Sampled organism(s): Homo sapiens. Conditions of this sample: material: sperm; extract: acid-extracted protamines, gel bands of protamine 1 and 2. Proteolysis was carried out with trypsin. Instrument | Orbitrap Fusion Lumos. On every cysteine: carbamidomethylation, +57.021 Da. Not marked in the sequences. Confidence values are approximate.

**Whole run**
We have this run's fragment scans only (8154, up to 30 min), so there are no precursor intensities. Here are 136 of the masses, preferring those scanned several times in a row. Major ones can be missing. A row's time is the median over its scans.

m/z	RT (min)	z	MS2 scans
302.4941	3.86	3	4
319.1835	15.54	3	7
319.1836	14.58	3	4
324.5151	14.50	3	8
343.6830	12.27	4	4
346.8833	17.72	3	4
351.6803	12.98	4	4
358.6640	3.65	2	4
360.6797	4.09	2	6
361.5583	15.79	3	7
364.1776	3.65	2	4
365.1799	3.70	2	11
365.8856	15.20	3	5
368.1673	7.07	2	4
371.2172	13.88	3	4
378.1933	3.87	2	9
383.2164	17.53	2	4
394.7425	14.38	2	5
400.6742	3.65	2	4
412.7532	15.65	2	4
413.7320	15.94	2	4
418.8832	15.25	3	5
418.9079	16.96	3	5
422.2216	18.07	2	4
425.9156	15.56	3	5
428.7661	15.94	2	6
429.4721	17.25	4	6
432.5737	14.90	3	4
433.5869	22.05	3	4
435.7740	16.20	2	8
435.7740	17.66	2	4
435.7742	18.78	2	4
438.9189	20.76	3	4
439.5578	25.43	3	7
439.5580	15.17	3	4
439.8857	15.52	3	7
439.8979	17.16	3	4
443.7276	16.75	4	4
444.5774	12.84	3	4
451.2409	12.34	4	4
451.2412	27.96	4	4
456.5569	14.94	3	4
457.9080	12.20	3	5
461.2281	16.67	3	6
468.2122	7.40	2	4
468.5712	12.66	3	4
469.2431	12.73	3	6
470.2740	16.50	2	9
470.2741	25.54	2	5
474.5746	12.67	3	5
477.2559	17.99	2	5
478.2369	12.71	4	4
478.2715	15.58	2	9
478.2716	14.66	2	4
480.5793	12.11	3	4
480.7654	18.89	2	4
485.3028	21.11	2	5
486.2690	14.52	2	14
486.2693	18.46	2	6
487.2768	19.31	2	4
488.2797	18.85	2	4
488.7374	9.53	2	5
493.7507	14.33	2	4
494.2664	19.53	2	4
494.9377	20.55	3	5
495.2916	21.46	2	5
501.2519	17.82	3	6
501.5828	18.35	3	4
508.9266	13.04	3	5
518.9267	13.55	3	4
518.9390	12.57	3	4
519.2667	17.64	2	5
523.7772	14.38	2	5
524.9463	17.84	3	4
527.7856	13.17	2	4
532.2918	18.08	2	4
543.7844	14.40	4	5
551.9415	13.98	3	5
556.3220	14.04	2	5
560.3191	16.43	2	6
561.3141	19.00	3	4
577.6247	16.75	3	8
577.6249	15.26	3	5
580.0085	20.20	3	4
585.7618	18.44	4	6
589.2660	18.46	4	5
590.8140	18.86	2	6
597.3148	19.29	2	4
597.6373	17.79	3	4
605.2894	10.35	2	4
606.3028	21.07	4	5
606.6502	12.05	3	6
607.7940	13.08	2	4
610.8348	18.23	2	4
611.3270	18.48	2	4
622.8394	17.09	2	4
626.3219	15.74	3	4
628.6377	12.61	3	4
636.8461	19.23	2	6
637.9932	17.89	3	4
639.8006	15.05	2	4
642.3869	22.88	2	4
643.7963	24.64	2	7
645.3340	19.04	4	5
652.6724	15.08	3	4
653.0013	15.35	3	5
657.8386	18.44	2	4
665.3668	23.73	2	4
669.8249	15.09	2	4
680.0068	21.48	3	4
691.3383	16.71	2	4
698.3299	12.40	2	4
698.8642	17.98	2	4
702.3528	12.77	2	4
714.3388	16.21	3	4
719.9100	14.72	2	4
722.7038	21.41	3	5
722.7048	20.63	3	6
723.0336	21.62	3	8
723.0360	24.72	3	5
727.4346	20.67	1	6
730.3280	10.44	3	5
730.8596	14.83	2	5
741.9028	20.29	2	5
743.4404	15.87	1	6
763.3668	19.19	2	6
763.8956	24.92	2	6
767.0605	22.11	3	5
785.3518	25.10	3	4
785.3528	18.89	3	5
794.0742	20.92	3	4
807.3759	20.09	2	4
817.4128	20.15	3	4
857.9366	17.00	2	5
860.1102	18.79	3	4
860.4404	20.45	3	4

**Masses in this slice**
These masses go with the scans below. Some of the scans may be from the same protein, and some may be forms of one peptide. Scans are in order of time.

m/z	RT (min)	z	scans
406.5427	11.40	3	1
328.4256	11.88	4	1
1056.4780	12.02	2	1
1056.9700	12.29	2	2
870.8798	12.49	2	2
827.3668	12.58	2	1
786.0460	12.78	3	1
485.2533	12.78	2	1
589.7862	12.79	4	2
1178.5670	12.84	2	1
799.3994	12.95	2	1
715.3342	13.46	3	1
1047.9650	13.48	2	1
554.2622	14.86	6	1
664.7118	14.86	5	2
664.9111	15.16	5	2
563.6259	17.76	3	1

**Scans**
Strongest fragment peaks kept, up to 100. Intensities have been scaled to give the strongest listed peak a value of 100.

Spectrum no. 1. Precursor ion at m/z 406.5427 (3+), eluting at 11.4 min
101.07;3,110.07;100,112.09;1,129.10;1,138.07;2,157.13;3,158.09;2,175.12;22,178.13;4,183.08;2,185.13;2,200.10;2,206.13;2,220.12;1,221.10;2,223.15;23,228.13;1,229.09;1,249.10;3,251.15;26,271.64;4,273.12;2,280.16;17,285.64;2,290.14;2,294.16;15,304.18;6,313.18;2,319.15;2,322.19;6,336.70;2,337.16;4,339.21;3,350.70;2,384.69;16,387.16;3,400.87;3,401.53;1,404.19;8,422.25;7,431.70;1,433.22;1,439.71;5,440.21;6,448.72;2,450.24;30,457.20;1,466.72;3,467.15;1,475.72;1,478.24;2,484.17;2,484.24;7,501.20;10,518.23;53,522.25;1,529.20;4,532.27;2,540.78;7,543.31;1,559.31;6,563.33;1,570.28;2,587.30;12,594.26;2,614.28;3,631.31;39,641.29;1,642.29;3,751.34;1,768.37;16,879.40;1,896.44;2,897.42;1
Interpreted peaks: 175.12 y_1 +R, 290.14 y_2 +D, 404.19 y_3 +N, 518.23 y_4 +N, 631.31 y_5 +L, 768.37 y_6 +H, 384.69 y_6++, 448.72 y_7++ +Q, 484.24 y_8++ +A, 540.78 y_9++ +L, 251.15 b_2 +HL, 322.19 b_3 +A, 450.24 b_4 +Q, 587.30 b_5 +H, 294.16 b_5++, 350.70 b_6++ +L, 522.25 b_9++ +NND, 158.09 y_1-NH3, 273.12 y_2-NH3, 387.16 y_3-NH3, 501.20 y_4-NH3, 614.28 y_5-NH3, 751.34 y_6-NH3, 879.40 y_7-NH3, 439.71 y_7-H2O++, 440.21 y_7-NH3++, 475.72 y_8-NH3++, 532.27 y_9-NH3++, 304.18 b_3-H2O, 433.22 b_4-NH3, 570.28 b_5-NH3, 285.64 b_5-NH3++, 223.15 a_2, 422.25 a_4, 559.31 a_5, 400.87 precursor-NH3+++, 157.13 internal LA-CO, 185.13 internal LA, 200.10 internal AQ, 228.13 internal LN, 229.09 internal NN, 313.18 internal LAQ, 337.16 internal AQH, 457.20 internal LNND, 101.07 immonium Q, 110.07 immonium H, 112.09 immonium R-NH3
Rank 1: HLAQHLNNDR - almost certain
Protein: Semenogelin-1 (SEMG1, P04279)

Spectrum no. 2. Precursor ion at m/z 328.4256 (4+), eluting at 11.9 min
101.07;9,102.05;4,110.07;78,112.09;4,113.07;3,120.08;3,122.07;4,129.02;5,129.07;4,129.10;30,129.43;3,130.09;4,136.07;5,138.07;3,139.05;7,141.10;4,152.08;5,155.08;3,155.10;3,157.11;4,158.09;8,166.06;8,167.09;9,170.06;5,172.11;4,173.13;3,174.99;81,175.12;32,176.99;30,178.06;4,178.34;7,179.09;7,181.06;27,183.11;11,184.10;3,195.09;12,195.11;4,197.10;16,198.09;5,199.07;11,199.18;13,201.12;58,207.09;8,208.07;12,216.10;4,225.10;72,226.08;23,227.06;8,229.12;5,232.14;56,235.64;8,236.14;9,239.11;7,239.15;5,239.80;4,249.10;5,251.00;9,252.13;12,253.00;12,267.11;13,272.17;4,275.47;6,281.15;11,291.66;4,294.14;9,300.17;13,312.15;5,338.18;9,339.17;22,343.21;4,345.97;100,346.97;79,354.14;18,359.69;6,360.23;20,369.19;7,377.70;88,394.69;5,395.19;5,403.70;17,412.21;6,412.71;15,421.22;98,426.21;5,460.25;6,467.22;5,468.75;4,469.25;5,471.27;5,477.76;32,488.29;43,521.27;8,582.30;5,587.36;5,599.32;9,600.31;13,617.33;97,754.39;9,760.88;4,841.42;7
Interpreted peaks: 175.12 y_1 +R, 232.14 y_2 +G, 360.23 y_3 +K, 488.29 y_4 +Q, 617.33 y_5 +E, 754.39 y_6 +H, 377.70 y_6++, 252.13 y_6+++, 841.42 y_7 +S, 421.22 y_7++, 281.15 y_7+++, 477.76 y_8++ +L, 157.11 y_1-H2O, 158.09 y_1-NH3, 343.21 y_3-NH3, 172.11 y_3-NH3++, 471.27 y_4-NH3, 236.14 y_4-NH3++, 599.32 y_5-H2O, 600.31 y_5-NH3, 300.17 y_5-H2O++, 369.19 y_6-NH3++, 412.71 y_7-NH3++, 468.75 y_8-H2O++, 226.08 b_2-H2O, 227.06 b_2-NH3, 339.17 b_3-H2O, 467.22 b_8-H2O++, 101.07 a_1, 216.10 a_2, 173.13 internal LS-CO, 183.11 internal LS-H2O, 197.10 internal SH-CO, 201.12 internal LS, 207.09 internal SH-H2O, 225.10 internal SH, 229.12 internal DL, 239.11 internal HE-CO, 249.10 internal HE-H2O, 267.11 internal HE, 338.18 internal LSH, 354.14 internal SHE, 102.05 immonium E, 110.07 immonium H, 112.09 immonium R-NH3
Rank 1: QDLLSHEQKGR - almost certain
Protein: Semenogelin-1 (SEMG1, P04279) (or a close relative)

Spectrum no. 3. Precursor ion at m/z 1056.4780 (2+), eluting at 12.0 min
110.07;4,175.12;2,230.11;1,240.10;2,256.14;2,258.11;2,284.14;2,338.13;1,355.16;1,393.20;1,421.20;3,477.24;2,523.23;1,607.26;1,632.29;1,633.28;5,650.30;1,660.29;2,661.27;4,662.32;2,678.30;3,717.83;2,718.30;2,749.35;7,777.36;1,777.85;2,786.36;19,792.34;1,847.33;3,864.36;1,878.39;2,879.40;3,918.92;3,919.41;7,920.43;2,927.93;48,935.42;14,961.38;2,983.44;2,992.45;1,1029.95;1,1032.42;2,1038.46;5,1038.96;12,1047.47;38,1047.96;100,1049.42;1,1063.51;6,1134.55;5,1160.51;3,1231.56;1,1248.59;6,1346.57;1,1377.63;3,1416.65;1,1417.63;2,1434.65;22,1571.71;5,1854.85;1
Interpreted peaks: 175.12 y_1 +R, 477.24 y_4 +STN, 662.32 y_6 +GQ, 749.35 y_7 +S, 878.39 y_8 +E, 935.42 y_9 +G, 1063.51 y_10 +K, 1134.55 y_11 +A, 1248.59 y_12 +N, 1377.63 y_13 +E, 1434.65 y_14 +G, 717.83 y_14++, 1571.71 y_15 +H, 786.36 y_15++, 879.40 y_16++ +W, 1854.85 y_17 +P, 927.93 y_17++, 992.45 y_18++ +E, 258.11 b_2 +QE, 355.16 b_3 +P, 678.30 b_5 +WH, 864.36 b_7 +GE, 1231.56 y_12-NH3, 1416.65 y_14-H2O, 1417.63 y_14-NH3, 777.36 y_15-H2O++, 777.85 y_15-NH3++, 918.92 y_17-H2O++, 919.41 y_17-NH3++, 983.44 y_18-H2O++, 240.10 b_2-H2O, 338.13 b_3-NH3, 523.23 b_4-H2O, 660.29 b_5-H2O, 661.27 b_5-NH3, 718.30 b_6-NH3, 847.33 b_7-NH3, 961.38 b_8-NH3, 1032.42 b_9-NH3, 1160.51 b_10-NH3, 1346.57 b_12-NH3, 230.11 a_2, 650.30 a_5, 1047.47 precursor-H2O++, 1047.96 precursor-NH3++, 256.14 internal PW-CO, 284.14 internal PW, 421.20 internal PWH, 607.26 internal PWHGE, 110.07 immonium H
Rank 1: QEPWHGENAKGESGQSTNR - almost certain
Protein: Semenogelin-1 (SEMG1, P04279)

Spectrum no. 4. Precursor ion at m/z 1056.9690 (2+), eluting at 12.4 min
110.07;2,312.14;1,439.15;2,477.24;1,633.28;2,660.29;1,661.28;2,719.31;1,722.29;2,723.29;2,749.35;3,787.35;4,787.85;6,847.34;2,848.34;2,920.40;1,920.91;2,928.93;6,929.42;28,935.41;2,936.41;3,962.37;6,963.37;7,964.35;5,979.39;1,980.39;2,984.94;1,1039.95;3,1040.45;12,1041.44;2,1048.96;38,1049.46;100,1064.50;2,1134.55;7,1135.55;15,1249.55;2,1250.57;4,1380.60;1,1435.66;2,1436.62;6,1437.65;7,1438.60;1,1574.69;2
Interpreted peaks: 477.24 y_4, 749.35 y_7 +SGQ, 935.41 y_9 +GE, 1134.55 y_11 +AK, 1435.66 y_14 +GEN(deam), 979.39 b_8, 660.29 b_5-H2O, 661.28 b_5-NH3, 847.34 b_7-NH3, 962.37 b_8-NH3, 110.07 immonium H
Rank 1: QEPWHGEN(deam)AKGESGQSTNR - about even; alternatively QEPWHGENAKGESGQ(deam)STNR - less likely; alternatively QEPWHGENAKGESGQSTN(deam)R - less likely
Protein: Semenogelin-1 (SEMG1, P04279), if the peptide is right

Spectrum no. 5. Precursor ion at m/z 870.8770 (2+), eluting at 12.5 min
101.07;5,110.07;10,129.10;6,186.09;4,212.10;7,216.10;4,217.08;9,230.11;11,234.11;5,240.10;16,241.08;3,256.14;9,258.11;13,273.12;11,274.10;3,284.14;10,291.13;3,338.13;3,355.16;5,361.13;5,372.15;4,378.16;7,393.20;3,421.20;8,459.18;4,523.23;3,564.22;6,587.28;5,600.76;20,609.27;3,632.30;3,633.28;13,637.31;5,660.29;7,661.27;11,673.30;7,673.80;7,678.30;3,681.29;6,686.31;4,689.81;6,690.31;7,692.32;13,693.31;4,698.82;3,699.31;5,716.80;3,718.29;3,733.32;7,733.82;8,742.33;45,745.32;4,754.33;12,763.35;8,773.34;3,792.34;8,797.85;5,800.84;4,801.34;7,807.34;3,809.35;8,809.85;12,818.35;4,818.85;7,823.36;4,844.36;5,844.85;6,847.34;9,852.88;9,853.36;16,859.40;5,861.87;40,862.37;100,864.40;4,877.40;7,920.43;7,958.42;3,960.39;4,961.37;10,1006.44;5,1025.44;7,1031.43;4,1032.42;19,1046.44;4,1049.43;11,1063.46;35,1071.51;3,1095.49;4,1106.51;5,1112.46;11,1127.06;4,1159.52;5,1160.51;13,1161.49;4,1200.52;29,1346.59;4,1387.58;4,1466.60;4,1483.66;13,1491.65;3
Relative to scan 3, the neutral mass is about 371.20 Da lighter. Shared peaks include that scan's b_2, b_3 and b_5. Moved by the same mass: scan 3's y_7 to 378.16 (y_4 here), y_9 to 564.22 (y_6 here), y_10 to 692.32 (y_7 here), y_11 to 763.35 (y_8 here), y_12 to 877.40 (y_9 here).
Interpreted peaks: 234.11 y_2 +QS, 291.13 y_3 +G, 378.16 y_4 +S, 564.22 y_6 +GE, 692.32 y_7 +K, 763.35 y_8 +A, 877.40 y_9 +N, 1006.44 y_10 +E, 1063.46 y_11 +G, 1200.52 y_12 +H, 600.76 y_12++, 1483.66 y_14 +PW, 742.33 y_14++, 258.11 b_2 +QE, 355.16 b_3 +P, 678.30 b_5 +WH, 1049.43 b_9, 754.33 b_14++, 818.35 b_15++ +Q, 216.10 y_2-H2O, 217.08 y_2-NH3, 273.12 y_3-H2O, 274.10 y_3-NH3, 361.13 y_4-NH3, 859.40 y_9-H2O, 1046.44 y_11-NH3, 733.32 y_14-H2O++, 733.82 y_14-NH3++, 797.85 y_15-H2O++, 240.10 b_2-H2O, 241.08 b_2-NH3, 338.13 b_3-NH3, 523.23 b_4-H2O, 660.29 b_5-H2O, 661.27 b_5-NH3, 718.29 b_6-NH3, 847.34 b_7-NH3, 960.39 b_8-H2O, 961.37 b_8-NH3, 1031.43 b_9-H2O, 1032.42 b_9-NH3, 1159.52 b_10-H2O, 1160.51 b_10-NH3, 609.27 b_11-NH3++, 1346.59 b_12-NH3, 673.30 b_12-H2O++, 673.80 b_12-NH3++, 716.80 b_13-H2O++, 745.32 b_14-H2O++, 809.35 b_15-H2O++, 809.85 b_15-NH3++, 101.07 a_1, 230.11 a_2, 861.87 precursor-H2O++, 862.37 precursor-NH3++, 186.09 internal NA, 256.14 internal PW-CO, 284.14 internal PW, 372.15 internal GENA, 421.20 internal PWH, 110.07 immonium H, 818.85 b_15++ isotope
Rank 1: QEPWHGENAKGESGQS - highly likely
Protein: Semenogelin-1 (SEMG1, P04279)

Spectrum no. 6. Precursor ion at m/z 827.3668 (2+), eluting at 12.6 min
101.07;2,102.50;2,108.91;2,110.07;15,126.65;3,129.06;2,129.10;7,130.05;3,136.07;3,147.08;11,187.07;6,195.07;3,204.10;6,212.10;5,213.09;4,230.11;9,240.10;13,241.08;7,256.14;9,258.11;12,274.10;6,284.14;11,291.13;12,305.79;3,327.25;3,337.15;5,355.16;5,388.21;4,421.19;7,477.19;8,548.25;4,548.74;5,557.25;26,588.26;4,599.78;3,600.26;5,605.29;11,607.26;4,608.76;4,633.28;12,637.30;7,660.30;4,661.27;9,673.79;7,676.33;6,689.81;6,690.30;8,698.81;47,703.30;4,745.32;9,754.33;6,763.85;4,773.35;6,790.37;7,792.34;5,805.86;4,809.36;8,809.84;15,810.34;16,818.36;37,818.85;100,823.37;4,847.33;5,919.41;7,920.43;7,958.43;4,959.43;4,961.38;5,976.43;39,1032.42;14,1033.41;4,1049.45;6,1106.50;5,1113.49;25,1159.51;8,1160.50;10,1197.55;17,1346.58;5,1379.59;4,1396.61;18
Compared with scan 5, the neutral mass is about 87.02 Da lighter. Shared peaks include scan 5's b_2, b_3, b_9 and b_14++. Moved by the same mass: scan 5's y_7 to 605.29 (y_6 here), y_8 to 676.33 (y_7 here), y_9 to 790.37 (y_8 here), y_10 to 919.41 (y_9 here), y_11 to 976.43 (y_10 here).
Interpreted peaks: 147.08 y_1 +Q, 204.10 y_2 +G, 291.13 y_3 +S, 477.19 y_5 +GE, 605.29 y_6 +K, 676.33 y_7 +A, 790.37 y_8 +N, 919.41 y_9 +E, 976.43 y_10 +G, 1113.49 y_11 +H, 557.25 y_11++, 1396.61 y_13 +PW, 698.81 y_13++, 258.11 b_2 +QE, 355.16 b_3 +P, 1049.45 b_9, 754.33 b_14++, 129.06 y_1-H2O, 130.05 y_1-NH3, 187.07 y_2-NH3, 274.10 y_3-NH3, 588.26 y_6-NH3, 773.35 y_8-NH3, 958.43 y_10-H2O, 548.74 y_11-NH3++, 1379.59 y_13-NH3, 689.81 y_13-H2O++, 690.30 y_13-NH3++, 240.10 b_2-H2O, 241.08 b_2-NH3, 337.15 b_3-H2O, 660.30 b_5-H2O, 661.27 b_5-NH3, 847.33 b_7-NH3, 961.38 b_8-NH3, 1032.42 b_9-NH3, 1159.51 b_10-H2O, 1160.50 b_10-NH3, 1346.58 b_12-NH3, 673.79 b_12-NH3++, 745.32 b_14-H2O++, 101.07 a_1, 230.11 a_2, 818.36 precursor-H2O++, 818.85 precursor-NH3++, 256.14 internal PW-CO, 284.14 internal PW, 421.19 internal PWH, 607.26 internal PWHGE, 110.07 immonium H, 959.43 y_10-H2O isotope
Rank 1: QEPWHGENAKGESGQ - almost certain
Protein: Semenogelin-1 (SEMG1, P04279)

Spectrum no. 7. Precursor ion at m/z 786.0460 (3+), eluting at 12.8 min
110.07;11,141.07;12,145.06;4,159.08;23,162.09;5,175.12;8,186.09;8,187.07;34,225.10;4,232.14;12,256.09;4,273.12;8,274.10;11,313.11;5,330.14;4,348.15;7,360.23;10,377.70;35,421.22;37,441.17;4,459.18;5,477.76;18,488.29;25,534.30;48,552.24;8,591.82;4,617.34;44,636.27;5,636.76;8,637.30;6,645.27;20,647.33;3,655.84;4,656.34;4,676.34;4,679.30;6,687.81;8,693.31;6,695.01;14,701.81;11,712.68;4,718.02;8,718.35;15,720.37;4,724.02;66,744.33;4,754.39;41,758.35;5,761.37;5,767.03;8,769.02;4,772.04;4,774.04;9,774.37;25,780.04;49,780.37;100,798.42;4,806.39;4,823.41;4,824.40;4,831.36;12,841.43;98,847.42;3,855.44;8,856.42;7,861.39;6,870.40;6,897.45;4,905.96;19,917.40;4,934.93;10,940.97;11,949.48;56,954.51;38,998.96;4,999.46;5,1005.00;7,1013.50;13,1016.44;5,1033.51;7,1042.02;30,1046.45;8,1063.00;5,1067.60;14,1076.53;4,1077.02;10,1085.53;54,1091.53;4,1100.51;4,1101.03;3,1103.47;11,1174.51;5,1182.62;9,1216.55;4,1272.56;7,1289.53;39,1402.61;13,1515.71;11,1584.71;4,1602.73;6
Against scan 2, this peptide measures about 1045.44 Da heavier. Shared peaks include that scan's y_3, y_4, y_5, y_6, y_6++, y_7, y_7++ and y_8++.
Interpreted peaks: 175.12 y_1 +R, 232.14 y_2 +G, 360.23 y_3 +K, 488.29 y_4 +Q, 617.34 y_5 +E, 754.39 y_6 +H, 377.70 y_6++, 841.43 y_7 +S, 421.22 y_7++, 954.51 y_8 +L, 477.76 y_8++, 1067.60 y_9 +L, 534.30 y_9++, 1182.62 y_10 +D, 591.82 y_10++, 655.84 y_11++ +Q, 720.37 y_12++ +E, 798.42 y_13++ +R, 855.44 y_14++ +N, 905.96 y_15++ +T, 949.48 y_16++ +S, 1013.50 y_17++ +Q, 1042.02 y_18++ +G, 695.01 y_18+++, 1085.53 y_19++ +S, 724.02 y_19+++, 767.03 y_20+++ +E, 187.07 b_2 +GE, 274.10 b_3 +S, 459.18 b_5 +GQ, 917.40 b_9, 1046.45 b_10 +E, 1174.51 b_11 +Q, 1289.53 b_12 +D, 645.27 b_12++, 1402.61 b_13 +L, 701.81 b_13++, 1515.71 b_14 +L, 758.35 b_14++, 1602.73 b_15 +S, 870.40 b_16++ +H, 934.93 b_17++ +E, 998.96 b_18++ +Q, 1063.00 b_19++ +K, 823.41 y_7-H2O, 824.40 y_7-NH3, 647.33 y_11-NH3++, 897.45 y_15-NH3++, 940.97 y_16-NH3++, 1005.00 y_17-NH3++, 1033.51 y_18-NH3++, 1076.53 y_19-H2O++, 1077.02 y_19-NH3++, 256.09 b_3-H2O, 313.11 b_4-H2O, 441.17 b_5-H2O, 636.27 b_12-H2O++, 636.76 b_12-NH3++, 1584.71 b_15-H2O, 861.39 b_16-H2O++, 159.08 a_2, 780.04 precursor-H2O+++, 780.37 precursor-NH3+++, 145.06 internal SG, 186.09 internal GQ, 225.10 internal SH, 273.12 internal SGQ, 110.07 immonium H, 999.46 b_18++ isotope
Rank 1: GESGQSTNREQDLLSHEQKGR - almost certain
Protein: Semenogelin-1 (SEMG1, P04279)

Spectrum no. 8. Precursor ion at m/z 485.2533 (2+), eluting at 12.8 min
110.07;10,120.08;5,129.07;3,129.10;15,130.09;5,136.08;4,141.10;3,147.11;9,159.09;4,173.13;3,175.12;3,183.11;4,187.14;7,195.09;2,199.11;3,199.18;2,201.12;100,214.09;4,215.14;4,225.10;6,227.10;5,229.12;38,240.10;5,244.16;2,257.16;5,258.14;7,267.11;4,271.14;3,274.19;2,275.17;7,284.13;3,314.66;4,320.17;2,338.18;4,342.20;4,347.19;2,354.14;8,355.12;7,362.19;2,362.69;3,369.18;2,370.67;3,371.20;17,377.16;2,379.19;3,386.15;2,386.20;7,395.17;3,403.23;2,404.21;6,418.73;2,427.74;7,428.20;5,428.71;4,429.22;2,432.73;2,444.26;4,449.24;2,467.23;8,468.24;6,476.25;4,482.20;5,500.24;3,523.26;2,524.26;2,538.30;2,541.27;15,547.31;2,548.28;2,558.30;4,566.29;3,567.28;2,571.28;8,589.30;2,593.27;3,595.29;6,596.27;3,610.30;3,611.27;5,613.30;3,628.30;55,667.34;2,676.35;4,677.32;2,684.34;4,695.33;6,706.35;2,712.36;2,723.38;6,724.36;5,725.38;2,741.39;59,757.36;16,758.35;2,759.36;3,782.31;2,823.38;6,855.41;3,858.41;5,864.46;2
Interpreted peaks: 147.11 y_1 +K, 275.17 y_2 +Q, 404.21 y_3 +E, 541.27 y_4 +H, 271.14 y_4++, 628.30 y_5 +S, 314.66 y_5++, 741.39 y_6 +L, 371.20 y_6++, 427.74 y_7++ +L, 229.12 b_2 +DL, 342.20 b_3 +L, 566.29 b_5 +SH, 695.33 b_6 +E, 823.38 b_7 +Q, 129.10 y_1-H2O, 130.09 y_1-NH3, 257.16 y_2-H2O, 258.14 y_2-NH3, 386.20 y_3-H2O, 523.26 y_4-H2O, 610.30 y_5-H2O, 611.27 y_5-NH3, 723.38 y_6-H2O, 724.36 y_6-NH3, 362.19 y_6-H2O++, 418.73 y_7-H2O++, 548.28 b_5-H2O, 677.32 b_6-H2O, 201.12 a_2, 538.30 a_5, 667.34 a_6, 476.25 precursor-H2O++, 225.10 internal SH, 267.11 internal HE, 320.17 internal LSH-H2O, 338.18 internal LSH, 354.14 internal SHE, 377.16 internal HEQ-H2O, 395.17 internal HEQ, 482.20 internal SHEQ, 110.07 immonium H
Rank 1: DLLSHEQK - almost certain
Protein: Semenogelin-1 (SEMG1, P04279) (or a close relative)

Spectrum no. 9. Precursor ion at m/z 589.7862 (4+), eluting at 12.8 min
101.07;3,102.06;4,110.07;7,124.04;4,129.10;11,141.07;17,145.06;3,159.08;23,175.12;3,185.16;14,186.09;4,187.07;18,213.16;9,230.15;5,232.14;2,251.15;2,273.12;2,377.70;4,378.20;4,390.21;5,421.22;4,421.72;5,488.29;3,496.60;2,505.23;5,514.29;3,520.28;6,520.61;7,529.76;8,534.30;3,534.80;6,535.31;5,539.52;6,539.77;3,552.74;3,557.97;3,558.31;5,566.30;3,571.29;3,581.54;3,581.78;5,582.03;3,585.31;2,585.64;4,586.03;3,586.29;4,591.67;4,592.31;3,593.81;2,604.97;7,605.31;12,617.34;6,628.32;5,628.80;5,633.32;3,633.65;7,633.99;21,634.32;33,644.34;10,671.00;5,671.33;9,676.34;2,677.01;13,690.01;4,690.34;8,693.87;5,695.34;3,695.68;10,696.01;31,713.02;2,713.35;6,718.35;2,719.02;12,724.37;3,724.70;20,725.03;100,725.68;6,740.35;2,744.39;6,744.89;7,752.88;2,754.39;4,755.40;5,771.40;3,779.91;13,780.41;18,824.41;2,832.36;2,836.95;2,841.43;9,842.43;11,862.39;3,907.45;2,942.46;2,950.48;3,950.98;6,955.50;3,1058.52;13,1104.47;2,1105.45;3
The same neutral mass as scan 7, at another charge and at about the same time. The peaks in common include scan 7's y_2, y_4, y_5, y_6, y_6++, y_7, y_7++ and y_9++.
Interpreted peaks: 175.12 y_1 +R, 232.14 y_2 +G, 488.29 y_4 +QK, 617.34 y_5 +E, 754.39 y_6 +H, 377.70 y_6++, 841.43 y_7 +S, 421.22 y_7++, 534.30 y_9++ +LL, 633.32 y_16+++, 187.07 b_2 +GE, 159.08 a_2, 101.07 immonium Q, 102.06 immonium E, 110.07 immonium H
Rank 1: GESGQSTNREQDLLSHEQKGR - highly likely
Protein: Semenogelin-1 (SEMG1, P04279)

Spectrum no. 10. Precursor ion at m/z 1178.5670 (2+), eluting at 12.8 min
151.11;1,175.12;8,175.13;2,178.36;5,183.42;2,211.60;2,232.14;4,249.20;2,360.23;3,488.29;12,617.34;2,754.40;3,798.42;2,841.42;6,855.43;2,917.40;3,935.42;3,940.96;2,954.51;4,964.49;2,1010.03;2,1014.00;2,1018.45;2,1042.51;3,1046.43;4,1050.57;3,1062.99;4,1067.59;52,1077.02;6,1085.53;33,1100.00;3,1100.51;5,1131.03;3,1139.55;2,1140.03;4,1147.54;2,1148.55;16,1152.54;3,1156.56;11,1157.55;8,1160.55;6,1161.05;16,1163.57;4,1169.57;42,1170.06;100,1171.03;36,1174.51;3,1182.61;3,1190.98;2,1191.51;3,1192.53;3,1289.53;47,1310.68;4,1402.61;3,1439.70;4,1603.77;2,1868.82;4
Same neutral mass as scan 7, at another charge and at about the same time. The peaks in common include scan 7's y_6, y_7, y_8, y_9, y_10, y_13++, y_14++ and y_19++.
Interpreted peaks: 175.12 y_1 +R, 232.14 y_2 +G, 360.23 y_3 +K, 488.29 y_4 +Q, 617.34 y_5 +E, 754.40 y_6 +H, 841.42 y_7 +S, 954.51 y_8 +L, 1067.59 y_9 +L, 1182.61 y_10 +D, 1310.68 y_11 +Q, 1439.70 y_12 +E, 798.42 y_13++ +R, 855.43 y_14++ +N, 1085.53 y_19++, 917.40 b_9, 1046.43 b_10 +E, 1174.51 b_11 +Q, 1289.53 b_12 +D, 1402.61 b_13 +L, 1868.82 b_17, 1062.99 b_19++ +QK, 1050.57 y_9-NH3, 940.96 y_16-NH3++, 1077.02 y_19-NH3++, 1018.45 a_10, 1169.57 precursor-H2O++, 1170.06 precursor-NH3++
Rank 1: GESGQSTNREQDLLSHEQKGR - almost certain
Protein: Semenogelin-1 (SEMG1, P04279)

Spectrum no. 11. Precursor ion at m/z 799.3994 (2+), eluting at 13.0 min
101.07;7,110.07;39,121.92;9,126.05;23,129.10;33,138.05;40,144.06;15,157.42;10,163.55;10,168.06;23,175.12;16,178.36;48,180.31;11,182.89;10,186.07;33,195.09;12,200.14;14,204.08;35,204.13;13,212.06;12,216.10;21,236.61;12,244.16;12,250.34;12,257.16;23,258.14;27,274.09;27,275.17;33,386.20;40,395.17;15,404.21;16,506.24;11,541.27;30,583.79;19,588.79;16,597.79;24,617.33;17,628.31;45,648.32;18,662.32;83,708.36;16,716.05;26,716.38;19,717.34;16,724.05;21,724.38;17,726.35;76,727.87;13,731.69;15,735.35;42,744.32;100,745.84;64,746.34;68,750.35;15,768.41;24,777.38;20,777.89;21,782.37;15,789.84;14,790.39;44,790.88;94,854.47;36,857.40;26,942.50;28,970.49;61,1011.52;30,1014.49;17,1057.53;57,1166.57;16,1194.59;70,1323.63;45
Against scan 8, this peptide measures about 628.29 Da heavier. Shared peaks include that scan's y_2, y_3, y_4 and y_5. Shifted by that mass: that scan's b_2 to 857.40 (b_7 here), b_3 to 970.49 (b_8 here), b_5 to 1194.59 (b_10 here), b_6 to 1323.63 (b_11 here).
Interpreted peaks: 275.17 y_2 +QK, 404.21 y_3 +E, 541.27 y_4 +H, 628.31 y_5 +S, 854.47 y_7 +LL, 216.10 b_2 +TN, 744.32 b_6, 857.40 b_7 +L, 970.49 b_8 +L, 1057.53 b_9 +S, 1194.59 b_10 +H, 597.79 b_10++, 1323.63 b_11 +E, 662.32 b_11++, 726.35 b_12++ +Q, 129.10 y_1-H2O, 257.16 y_2-H2O, 258.14 y_2-NH3, 386.20 y_3-H2O, 588.79 b_10-H2O++, 717.34 b_12-H2O++, 942.50 a_8, 790.39 precursor-H2O++, 790.88 precursor-NH3++, 395.17 internal HEQ, 101.07 immonium Q, 110.07 immonium H
Rank 1: TNREQDLLSHEQK - almost certain
Protein: Semenogelin-1 (SEMG1, P04279)

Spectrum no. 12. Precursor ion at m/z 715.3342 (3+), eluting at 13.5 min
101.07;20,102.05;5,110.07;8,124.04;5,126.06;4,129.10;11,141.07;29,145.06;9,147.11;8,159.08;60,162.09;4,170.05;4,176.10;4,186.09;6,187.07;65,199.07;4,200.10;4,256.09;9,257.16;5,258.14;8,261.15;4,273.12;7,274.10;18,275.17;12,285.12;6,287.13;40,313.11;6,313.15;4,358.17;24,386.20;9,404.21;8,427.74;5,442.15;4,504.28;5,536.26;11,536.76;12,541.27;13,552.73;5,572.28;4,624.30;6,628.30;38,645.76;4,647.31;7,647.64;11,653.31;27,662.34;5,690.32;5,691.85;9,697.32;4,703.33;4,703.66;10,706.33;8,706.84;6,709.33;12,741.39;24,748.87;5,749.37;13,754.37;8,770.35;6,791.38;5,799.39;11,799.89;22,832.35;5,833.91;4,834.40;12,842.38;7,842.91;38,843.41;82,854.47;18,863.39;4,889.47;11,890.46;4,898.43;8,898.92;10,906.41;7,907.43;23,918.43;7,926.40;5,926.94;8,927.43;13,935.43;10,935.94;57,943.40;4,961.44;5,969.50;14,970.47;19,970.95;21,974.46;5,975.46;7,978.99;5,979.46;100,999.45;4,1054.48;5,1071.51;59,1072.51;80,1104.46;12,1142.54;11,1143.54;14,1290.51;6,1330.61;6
Compared with scan 7, the neutral mass is about 212.14 Da lighter. The peaks in common include that scan's b_2 and b_3. Shifted by that mass, divided by the ion's charge: scan 7's y_14++ to 749.37 (y_12++ here), y_15++ to 799.89 (y_13++ here), y_16++ to 843.41 (y_14++ here), y_17++ to 907.43 (y_15++ here), y_18++ to 935.94 (y_16++ here).
Interpreted peaks: 147.11 y_1 +K, 275.17 y_2 +Q, 404.21 y_3 +E, 541.27 y_4 +H, 628.30 y_5 +S, 741.39 y_6 +L, 854.47 y_7 +L, 427.74 y_7++, 969.50 y_8 +D, 691.85 y_11++ +REQ, 749.37 y_12++ +N(deam), 799.89 y_13++ +T, 843.41 y_14++ +S, 907.43 y_15++ +Q, 935.94 y_16++ +G, 624.30 y_16+++, 979.46 y_17++ +S, 653.31 y_17+++, 187.07 b_2 +GE, 274.10 b_3 +S, 1290.51 b_12, 645.76 b_12++, 999.45 b_18++, 129.10 y_1-H2O, 257.16 y_2-H2O, 258.14 y_2-NH3, 386.20 y_3-H2O, 791.38 y_13-NH3++, 834.40 y_14-H2O++, 898.43 y_15-H2O++, 898.92 y_15-NH3++, 926.94 y_16-H2O++, 927.43 y_16-NH3++, 970.47 y_17-H2O++, 970.95 y_17-NH3++, 256.09 b_3-H2O, 313.11 b_4-H2O, 442.15 b_5-NH3, 926.40 b_17-H2O++, 159.08 a_2, 709.33 precursor-H2O+++, 145.06 internal SG, 273.12 internal SGQ, 101.07 immonium Q, 102.05 immonium E, 110.07 immonium H
Rank 1: GESGQSTN(deam)REQDLLSHEQK - highly likely; alternatively GESGQ(deam)STNREQDLLSHEQK - less likely
Protein: Semenogelin-1 (SEMG1, P04279)

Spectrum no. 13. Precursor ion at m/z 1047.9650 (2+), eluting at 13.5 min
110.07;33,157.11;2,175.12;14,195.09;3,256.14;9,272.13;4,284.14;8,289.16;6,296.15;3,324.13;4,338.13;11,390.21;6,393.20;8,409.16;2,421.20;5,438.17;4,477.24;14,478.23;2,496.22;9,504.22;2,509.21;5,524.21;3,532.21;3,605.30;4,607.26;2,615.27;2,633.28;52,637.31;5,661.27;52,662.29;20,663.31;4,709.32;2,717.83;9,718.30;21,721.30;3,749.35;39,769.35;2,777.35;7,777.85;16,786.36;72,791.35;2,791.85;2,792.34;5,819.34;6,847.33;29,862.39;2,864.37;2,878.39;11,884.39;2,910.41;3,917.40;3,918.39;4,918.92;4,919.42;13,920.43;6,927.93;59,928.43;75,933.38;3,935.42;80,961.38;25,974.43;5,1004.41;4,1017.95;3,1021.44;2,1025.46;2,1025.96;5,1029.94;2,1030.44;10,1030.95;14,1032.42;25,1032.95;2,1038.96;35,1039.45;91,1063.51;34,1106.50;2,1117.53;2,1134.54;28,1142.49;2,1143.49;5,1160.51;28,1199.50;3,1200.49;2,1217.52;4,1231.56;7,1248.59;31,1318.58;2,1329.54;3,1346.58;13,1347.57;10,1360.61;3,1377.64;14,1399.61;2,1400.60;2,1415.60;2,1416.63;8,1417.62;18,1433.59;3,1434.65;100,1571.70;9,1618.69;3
Against scan 3, this peptide measures about 17.03 Da lighter. Shared peaks include scan 3's y_11, y_12, y_13, y_14, y_14++, y_15, y_15++ and y_17++. Shifted by that mass: scan 3's b_3 to 338.13, b_5 to 661.27, b_7 to 847.33.
Interpreted peaks: 175.12 y_1 +R, 289.16 y_2 +N, 390.21 y_3 +T, 477.24 y_4 +S, 605.30 y_5 +Q, 749.35 y_7 +SG, 878.39 y_8 +E, 935.42 y_9 +G, 1063.51 y_10 +K, 1134.54 y_11 +A, 1248.59 y_12 +N, 1377.64 y_13 +E, 1434.65 y_14 +G, 717.83 y_14++, 1571.70 y_15 +H, 786.36 y_15++, 927.93 y_17++ +PW, 338.13 b_3 +(pyro)-QEP, 524.21 b_4 +W, 661.27 b_5 +H, 718.30 b_6 +G, 847.33 b_7 +E, 961.38 b_8 +N, 1032.42 b_9 +A, 1160.51 b_10 +K, 1217.52 b_11 +G, 1346.58 b_12 +E, 1618.69 b_15 +SGQ, 157.11 y_1-H2O, 272.13 y_2-NH3, 917.40 y_9-H2O, 918.39 y_9-NH3, 1231.56 y_12-NH3, 1360.61 y_13-NH3, 1417.62 y_14-NH3, 709.32 y_14-NH3++, 777.35 y_15-H2O++, 777.85 y_15-NH3++, 918.92 y_17-H2O++, 919.42 y_17-NH3++, 1142.49 b_10-H2O, 1143.49 b_10-NH3, 1329.54 b_12-NH3, 1415.60 b_13-H2O, 496.22 a_4, 633.28 a_5, 819.34 a_7, 933.38 a_8, 1318.58 a_12, 1038.96 precursor-H2O++, 1039.45 precursor-NH3++, 195.09 internal HG, 256.14 internal PW-CO, 284.14 internal PW, 324.13 internal HGE, 421.20 internal PWH, 438.17 internal HGEN, 607.26 internal PWHGE, 110.07 immonium H, 928.43 y_17++ isotope
Rank 1: (pyro)-QEPWHGENAKGESGQSTNR - almost certain
Protein: Semenogelin-1 (SEMG1, P04279)

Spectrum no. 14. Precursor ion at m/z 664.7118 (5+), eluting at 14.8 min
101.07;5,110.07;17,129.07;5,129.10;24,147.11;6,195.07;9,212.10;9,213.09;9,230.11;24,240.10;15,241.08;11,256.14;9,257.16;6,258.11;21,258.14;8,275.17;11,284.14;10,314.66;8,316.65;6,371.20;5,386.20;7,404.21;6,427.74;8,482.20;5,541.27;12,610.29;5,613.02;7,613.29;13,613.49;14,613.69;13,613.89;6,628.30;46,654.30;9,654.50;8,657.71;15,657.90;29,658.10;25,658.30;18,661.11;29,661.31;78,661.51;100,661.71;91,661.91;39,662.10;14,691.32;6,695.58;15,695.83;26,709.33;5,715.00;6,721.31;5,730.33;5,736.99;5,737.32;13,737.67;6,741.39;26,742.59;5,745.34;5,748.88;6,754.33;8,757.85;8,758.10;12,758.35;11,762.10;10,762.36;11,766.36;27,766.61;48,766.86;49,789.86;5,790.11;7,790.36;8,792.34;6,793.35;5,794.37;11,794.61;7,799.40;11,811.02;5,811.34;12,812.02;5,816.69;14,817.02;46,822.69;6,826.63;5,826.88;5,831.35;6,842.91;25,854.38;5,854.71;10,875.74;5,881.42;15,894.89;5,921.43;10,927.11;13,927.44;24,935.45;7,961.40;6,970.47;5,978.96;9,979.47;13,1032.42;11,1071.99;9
Relative to scan 11, the neutral mass is about 1721.74 Da heavier. Shared peaks include that scan's y_2, y_3, y_4 and y_5.
Interpreted peaks: 147.11 y_1 +K, 275.17 y_2 +Q, 404.21 y_3 +E, 541.27 y_4 +H, 628.30 y_5 +S, 314.66 y_5++, 741.39 y_6 +L, 371.20 y_6++, 427.74 y_7++ +L, 748.88 y_12++, 799.40 y_13++ +T, 842.91 y_14++ +S, 935.45 y_16++ +GQ, 978.96 y_17++ +S, 1071.99 y_19++ +GE, 715.00 y_19+++, 881.42 y_24+++, 613.29 y_27^5 +PWH, 258.11 b_2 +QE, 754.33 b_14++, 822.69 b_22+++, 129.10 y_1-H2O, 257.16 y_2-H2O, 258.14 y_2-NH3, 386.20 y_3-H2O, 610.29 y_5-H2O, 240.10 b_2-H2O, 241.08 b_2-NH3, 1032.42 b_9-NH3, 101.07 a_1, 230.11 a_2, 661.11 precursor-H2O^5, 661.31 precursor-NH3^5, 482.20 internal SHEQ, 110.07 immonium H, 613.49 y_27^5 isotope, 613.69 y_27^5 2nd isotope, 613.89 y_27^5 3rd isotope, 661.51 precursor-NH3^5 isotope, 661.71 precursor-NH3^5 2nd isotope, 661.91 precursor-NH3^5 3rd isotope, 979.47 y_17++ isotope
Rank 1: QEPWHGENAKGESGQSTNREQDLLSHEQK - almost certain
Protein: Semenogelin-1 (SEMG1, P04279)

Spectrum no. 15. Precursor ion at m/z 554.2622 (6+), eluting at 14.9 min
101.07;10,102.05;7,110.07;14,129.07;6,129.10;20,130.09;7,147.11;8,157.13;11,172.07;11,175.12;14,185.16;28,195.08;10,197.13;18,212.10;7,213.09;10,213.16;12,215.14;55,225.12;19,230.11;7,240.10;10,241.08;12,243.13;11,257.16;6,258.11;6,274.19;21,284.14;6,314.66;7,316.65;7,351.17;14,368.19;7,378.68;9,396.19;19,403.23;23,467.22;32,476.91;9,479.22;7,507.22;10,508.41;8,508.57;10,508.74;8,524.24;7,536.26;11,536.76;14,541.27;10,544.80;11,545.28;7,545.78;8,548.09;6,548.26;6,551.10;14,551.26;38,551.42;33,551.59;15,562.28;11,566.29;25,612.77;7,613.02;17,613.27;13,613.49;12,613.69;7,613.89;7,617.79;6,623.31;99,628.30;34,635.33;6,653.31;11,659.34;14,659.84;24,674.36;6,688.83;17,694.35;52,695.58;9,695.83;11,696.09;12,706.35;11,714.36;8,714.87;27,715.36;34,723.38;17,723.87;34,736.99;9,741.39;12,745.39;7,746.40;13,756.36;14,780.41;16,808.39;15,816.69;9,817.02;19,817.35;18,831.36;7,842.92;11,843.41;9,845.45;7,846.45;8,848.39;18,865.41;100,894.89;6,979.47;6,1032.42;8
Interpreted peaks: 147.11 y_1 +K, 541.27 y_4 +HEQ, 628.30 y_5 +S, 314.66 y_5++, 741.39 y_6 +L, 842.92 y_14++, 562.28 y_14+++, 258.11 b_2 +QE, 129.10 y_1-H2O, 130.09 y_1-NH3, 257.16 y_2-H2O, 524.24 y_4-NH3, 723.38 y_6-H2O, 240.10 b_2-H2O, 241.08 b_2-NH3, 1032.42 b_9-NH3, 101.07 a_1, 230.11 a_2, 551.26 precursor-NH3^6, 102.05 immonium E, 110.07 immonium H, 551.42 precursor-NH3^6 isotope
Rank 1: QEPWHGENAKGESGQSTNREQDLLSHEQK with an M+1 precursor - highly likely
Protein: Semenogelin-1 (SEMG1, P04279)

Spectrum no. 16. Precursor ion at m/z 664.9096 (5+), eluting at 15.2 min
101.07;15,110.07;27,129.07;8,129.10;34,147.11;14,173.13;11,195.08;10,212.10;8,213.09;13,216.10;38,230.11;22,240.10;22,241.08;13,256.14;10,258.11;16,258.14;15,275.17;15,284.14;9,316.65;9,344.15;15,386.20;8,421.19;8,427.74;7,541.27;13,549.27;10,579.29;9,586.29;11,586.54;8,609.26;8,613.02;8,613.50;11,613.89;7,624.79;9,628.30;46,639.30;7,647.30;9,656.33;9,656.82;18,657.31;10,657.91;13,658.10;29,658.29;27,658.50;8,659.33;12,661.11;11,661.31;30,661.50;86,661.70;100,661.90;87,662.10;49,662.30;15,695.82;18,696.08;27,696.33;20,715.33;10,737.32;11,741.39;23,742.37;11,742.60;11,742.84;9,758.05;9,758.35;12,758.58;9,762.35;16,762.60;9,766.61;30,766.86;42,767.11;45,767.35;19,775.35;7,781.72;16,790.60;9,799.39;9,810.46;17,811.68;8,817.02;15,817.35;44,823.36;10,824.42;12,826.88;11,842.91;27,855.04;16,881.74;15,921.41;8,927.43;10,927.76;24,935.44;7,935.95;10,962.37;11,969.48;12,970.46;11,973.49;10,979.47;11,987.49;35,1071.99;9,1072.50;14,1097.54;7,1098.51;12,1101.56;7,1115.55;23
Against scan 14, this peptide measures about 0.99 Da heavier. The peaks in common include that scan's y_1, y_2, y_4, y_5, y_6, y_7++, y_13++ and y_14++. Shifted by that mass, divided by the ion's charge: that scan's y_16++ to 935.95, y_17++ to 979.47, y_19++ to 1072.50, y_19+++ to 715.33, y_24+++ to 881.74.
Interpreted peaks: 147.11 y_1 +K, 275.17 y_2 +Q, 541.27 y_4 +HE, 628.30 y_5 +S, 741.39 y_6 +L, 427.74 y_7++ +L, 969.48 y_8 +D, 799.39 y_13++, 842.91 y_14++ +S, 935.95 y_16++ +GQ(deam), 979.47 y_17++ +S, 696.33 y_18+++ +E, 1072.50 y_19++ +G, 715.33 y_19+++, 781.72 y_21+++ +AK, 881.74 y_24+++ +GEN, 258.11 b_2 +QE, 927.43 b_25+++, 129.10 y_1-H2O, 258.14 y_2-NH3, 386.20 y_3-H2O, 970.46 y_17-H2O++, 240.10 b_2-H2O, 241.08 b_2-NH3, 609.26 b_11-NH3++, 101.07 a_1, 230.11 a_2, 661.31 precursor-H2O^5, 661.50 precursor-NH3^5, 421.19 internal PWH, 110.07 immonium H, 661.70 precursor-NH3^5 isotope, 661.90 precursor-NH3^5 2nd isotope, 662.10 precursor-NH3^5 3rd isotope, 927.76 b_25+++ isotope
Rank 1: QEPWHGENAKGESGQ(deam)STNREQDLLSHEQK - about even; alternatively QEPWHGEN(deam)AKGESGQSTNREQDLLSHEQK - less likely
Protein: Semenogelin-1 (SEMG1, P04279)

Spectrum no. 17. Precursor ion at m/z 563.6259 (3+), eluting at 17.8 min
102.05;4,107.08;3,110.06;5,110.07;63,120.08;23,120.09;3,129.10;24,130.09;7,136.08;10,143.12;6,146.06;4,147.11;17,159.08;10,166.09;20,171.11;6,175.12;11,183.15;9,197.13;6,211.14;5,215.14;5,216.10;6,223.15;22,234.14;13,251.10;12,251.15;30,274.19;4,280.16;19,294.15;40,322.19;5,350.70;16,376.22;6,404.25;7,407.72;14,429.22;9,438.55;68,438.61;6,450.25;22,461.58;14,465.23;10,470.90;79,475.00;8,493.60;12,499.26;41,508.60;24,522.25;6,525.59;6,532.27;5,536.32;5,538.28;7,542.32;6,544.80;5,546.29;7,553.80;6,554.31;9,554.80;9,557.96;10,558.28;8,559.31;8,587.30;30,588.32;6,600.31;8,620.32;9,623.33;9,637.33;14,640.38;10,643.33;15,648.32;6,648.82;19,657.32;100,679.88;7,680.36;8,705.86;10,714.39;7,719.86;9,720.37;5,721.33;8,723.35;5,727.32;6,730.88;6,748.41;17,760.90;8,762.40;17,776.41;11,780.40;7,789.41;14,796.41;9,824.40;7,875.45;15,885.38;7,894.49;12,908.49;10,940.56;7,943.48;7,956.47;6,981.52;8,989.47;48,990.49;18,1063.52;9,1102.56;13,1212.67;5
Against scan 1, the neutral mass is about 471.25 Da heavier. Shared peaks include scan 1's b_2, b_3, b_4, b_5, b_5++, b_6++ and b_9++. Shifted by that mass, divided by the ion's charge: that scan's y_3 to 875.45 (y_7 here), y_4 to 989.47 (y_8 here), y_5 to 1102.56 (y_9 here), y_6++ to 620.32 (y_10++ here), y_8++ to 719.86 (y_12++ here).
Interpreted peaks: 166.09 y_1 +F, 376.22 y_3 +PL, 875.45 y_7, 989.47 y_8 +N, 1102.56 y_9 +L, 620.32 y_10++ +H, 719.86 y_12++ +AQ, 776.41 y_13++ +L, 251.15 b_2 +HL, 322.19 b_3 +A, 450.25 b_4 +Q, 587.30 b_5 +H, 294.15 b_5++, 350.70 b_6++ +L, 407.72 b_7++ +N, 522.25 b_9++ +ND, 600.31 b_10++ +R, 657.32 b_11++ +N, 705.86 b_12++ +P, 762.40 b_13++ +L, 429.22 y_7-H2O++, 796.41 b_7-H2O, 648.32 b_11-H2O++, 648.82 b_11-NH3++, 223.15 a_2, 557.96 precursor-NH3+++, 183.15 internal PL-CO, 211.14 internal PL, 110.07 immonium H, 120.08 immonium F
Rank 1: HLAQHLNNDRNPLF - almost certain
Protein: Semenogelin-1 (SEMG1, P04279)

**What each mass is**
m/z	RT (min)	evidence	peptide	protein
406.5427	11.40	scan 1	HLAQHLNNDR	SEMG1
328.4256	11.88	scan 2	QDLLSHEQKGR	SEMG1 (or a close relative)
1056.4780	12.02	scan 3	QEPWHGENAKGESGQSTNR	SEMG1
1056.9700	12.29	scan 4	QEPWHGEN(deam)AKGESGQSTNR (only a guess)	SEMG1, if the peptide is right
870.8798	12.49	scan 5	QEPWHGENAKGESGQS	SEMG1
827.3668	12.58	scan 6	QEPWHGENAKGESGQ	SEMG1
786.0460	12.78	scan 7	GESGQSTNREQDLLSHEQKGR	SEMG1
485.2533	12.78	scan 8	DLLSHEQK	SEMG1 (or a close relative)
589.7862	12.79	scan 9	GESGQSTNREQDLLSHEQKGR	SEMG1
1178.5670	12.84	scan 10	GESGQSTNREQDLLSHEQKGR	SEMG1
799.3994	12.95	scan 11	TNREQDLLSHEQK	SEMG1
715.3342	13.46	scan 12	GESGQSTN(deam)REQDLLSHEQK (site uncertain)	SEMG1
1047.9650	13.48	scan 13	(pyro)-QEPWHGENAKGESGQSTNR	SEMG1
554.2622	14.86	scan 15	QEPWHGENAKGESGQSTNREQDLLSHEQK with an M+1 precursor	SEMG1
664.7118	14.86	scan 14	QEPWHGENAKGESGQSTNREQDLLSHEQK	SEMG1
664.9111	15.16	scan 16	QEPWHGENAKGESGQ(deam)STNREQDLLSHEQK (site uncertain)	SEMG1
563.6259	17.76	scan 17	HLAQHLNNDRNPLF	SEMG1

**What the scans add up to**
- Scans 1, 2, 3, 5, 6, 7, 8, 9, 10, 11, 12, 13, 14, 15, 16 and 17: 11 peptides of Semenogelin-1 (SEMG1, P04279). These scans cover residues 395-425 and 448-461 of its 462 residues. 2 of the peptides could also come from a close relative. Scan 4 may belong here too.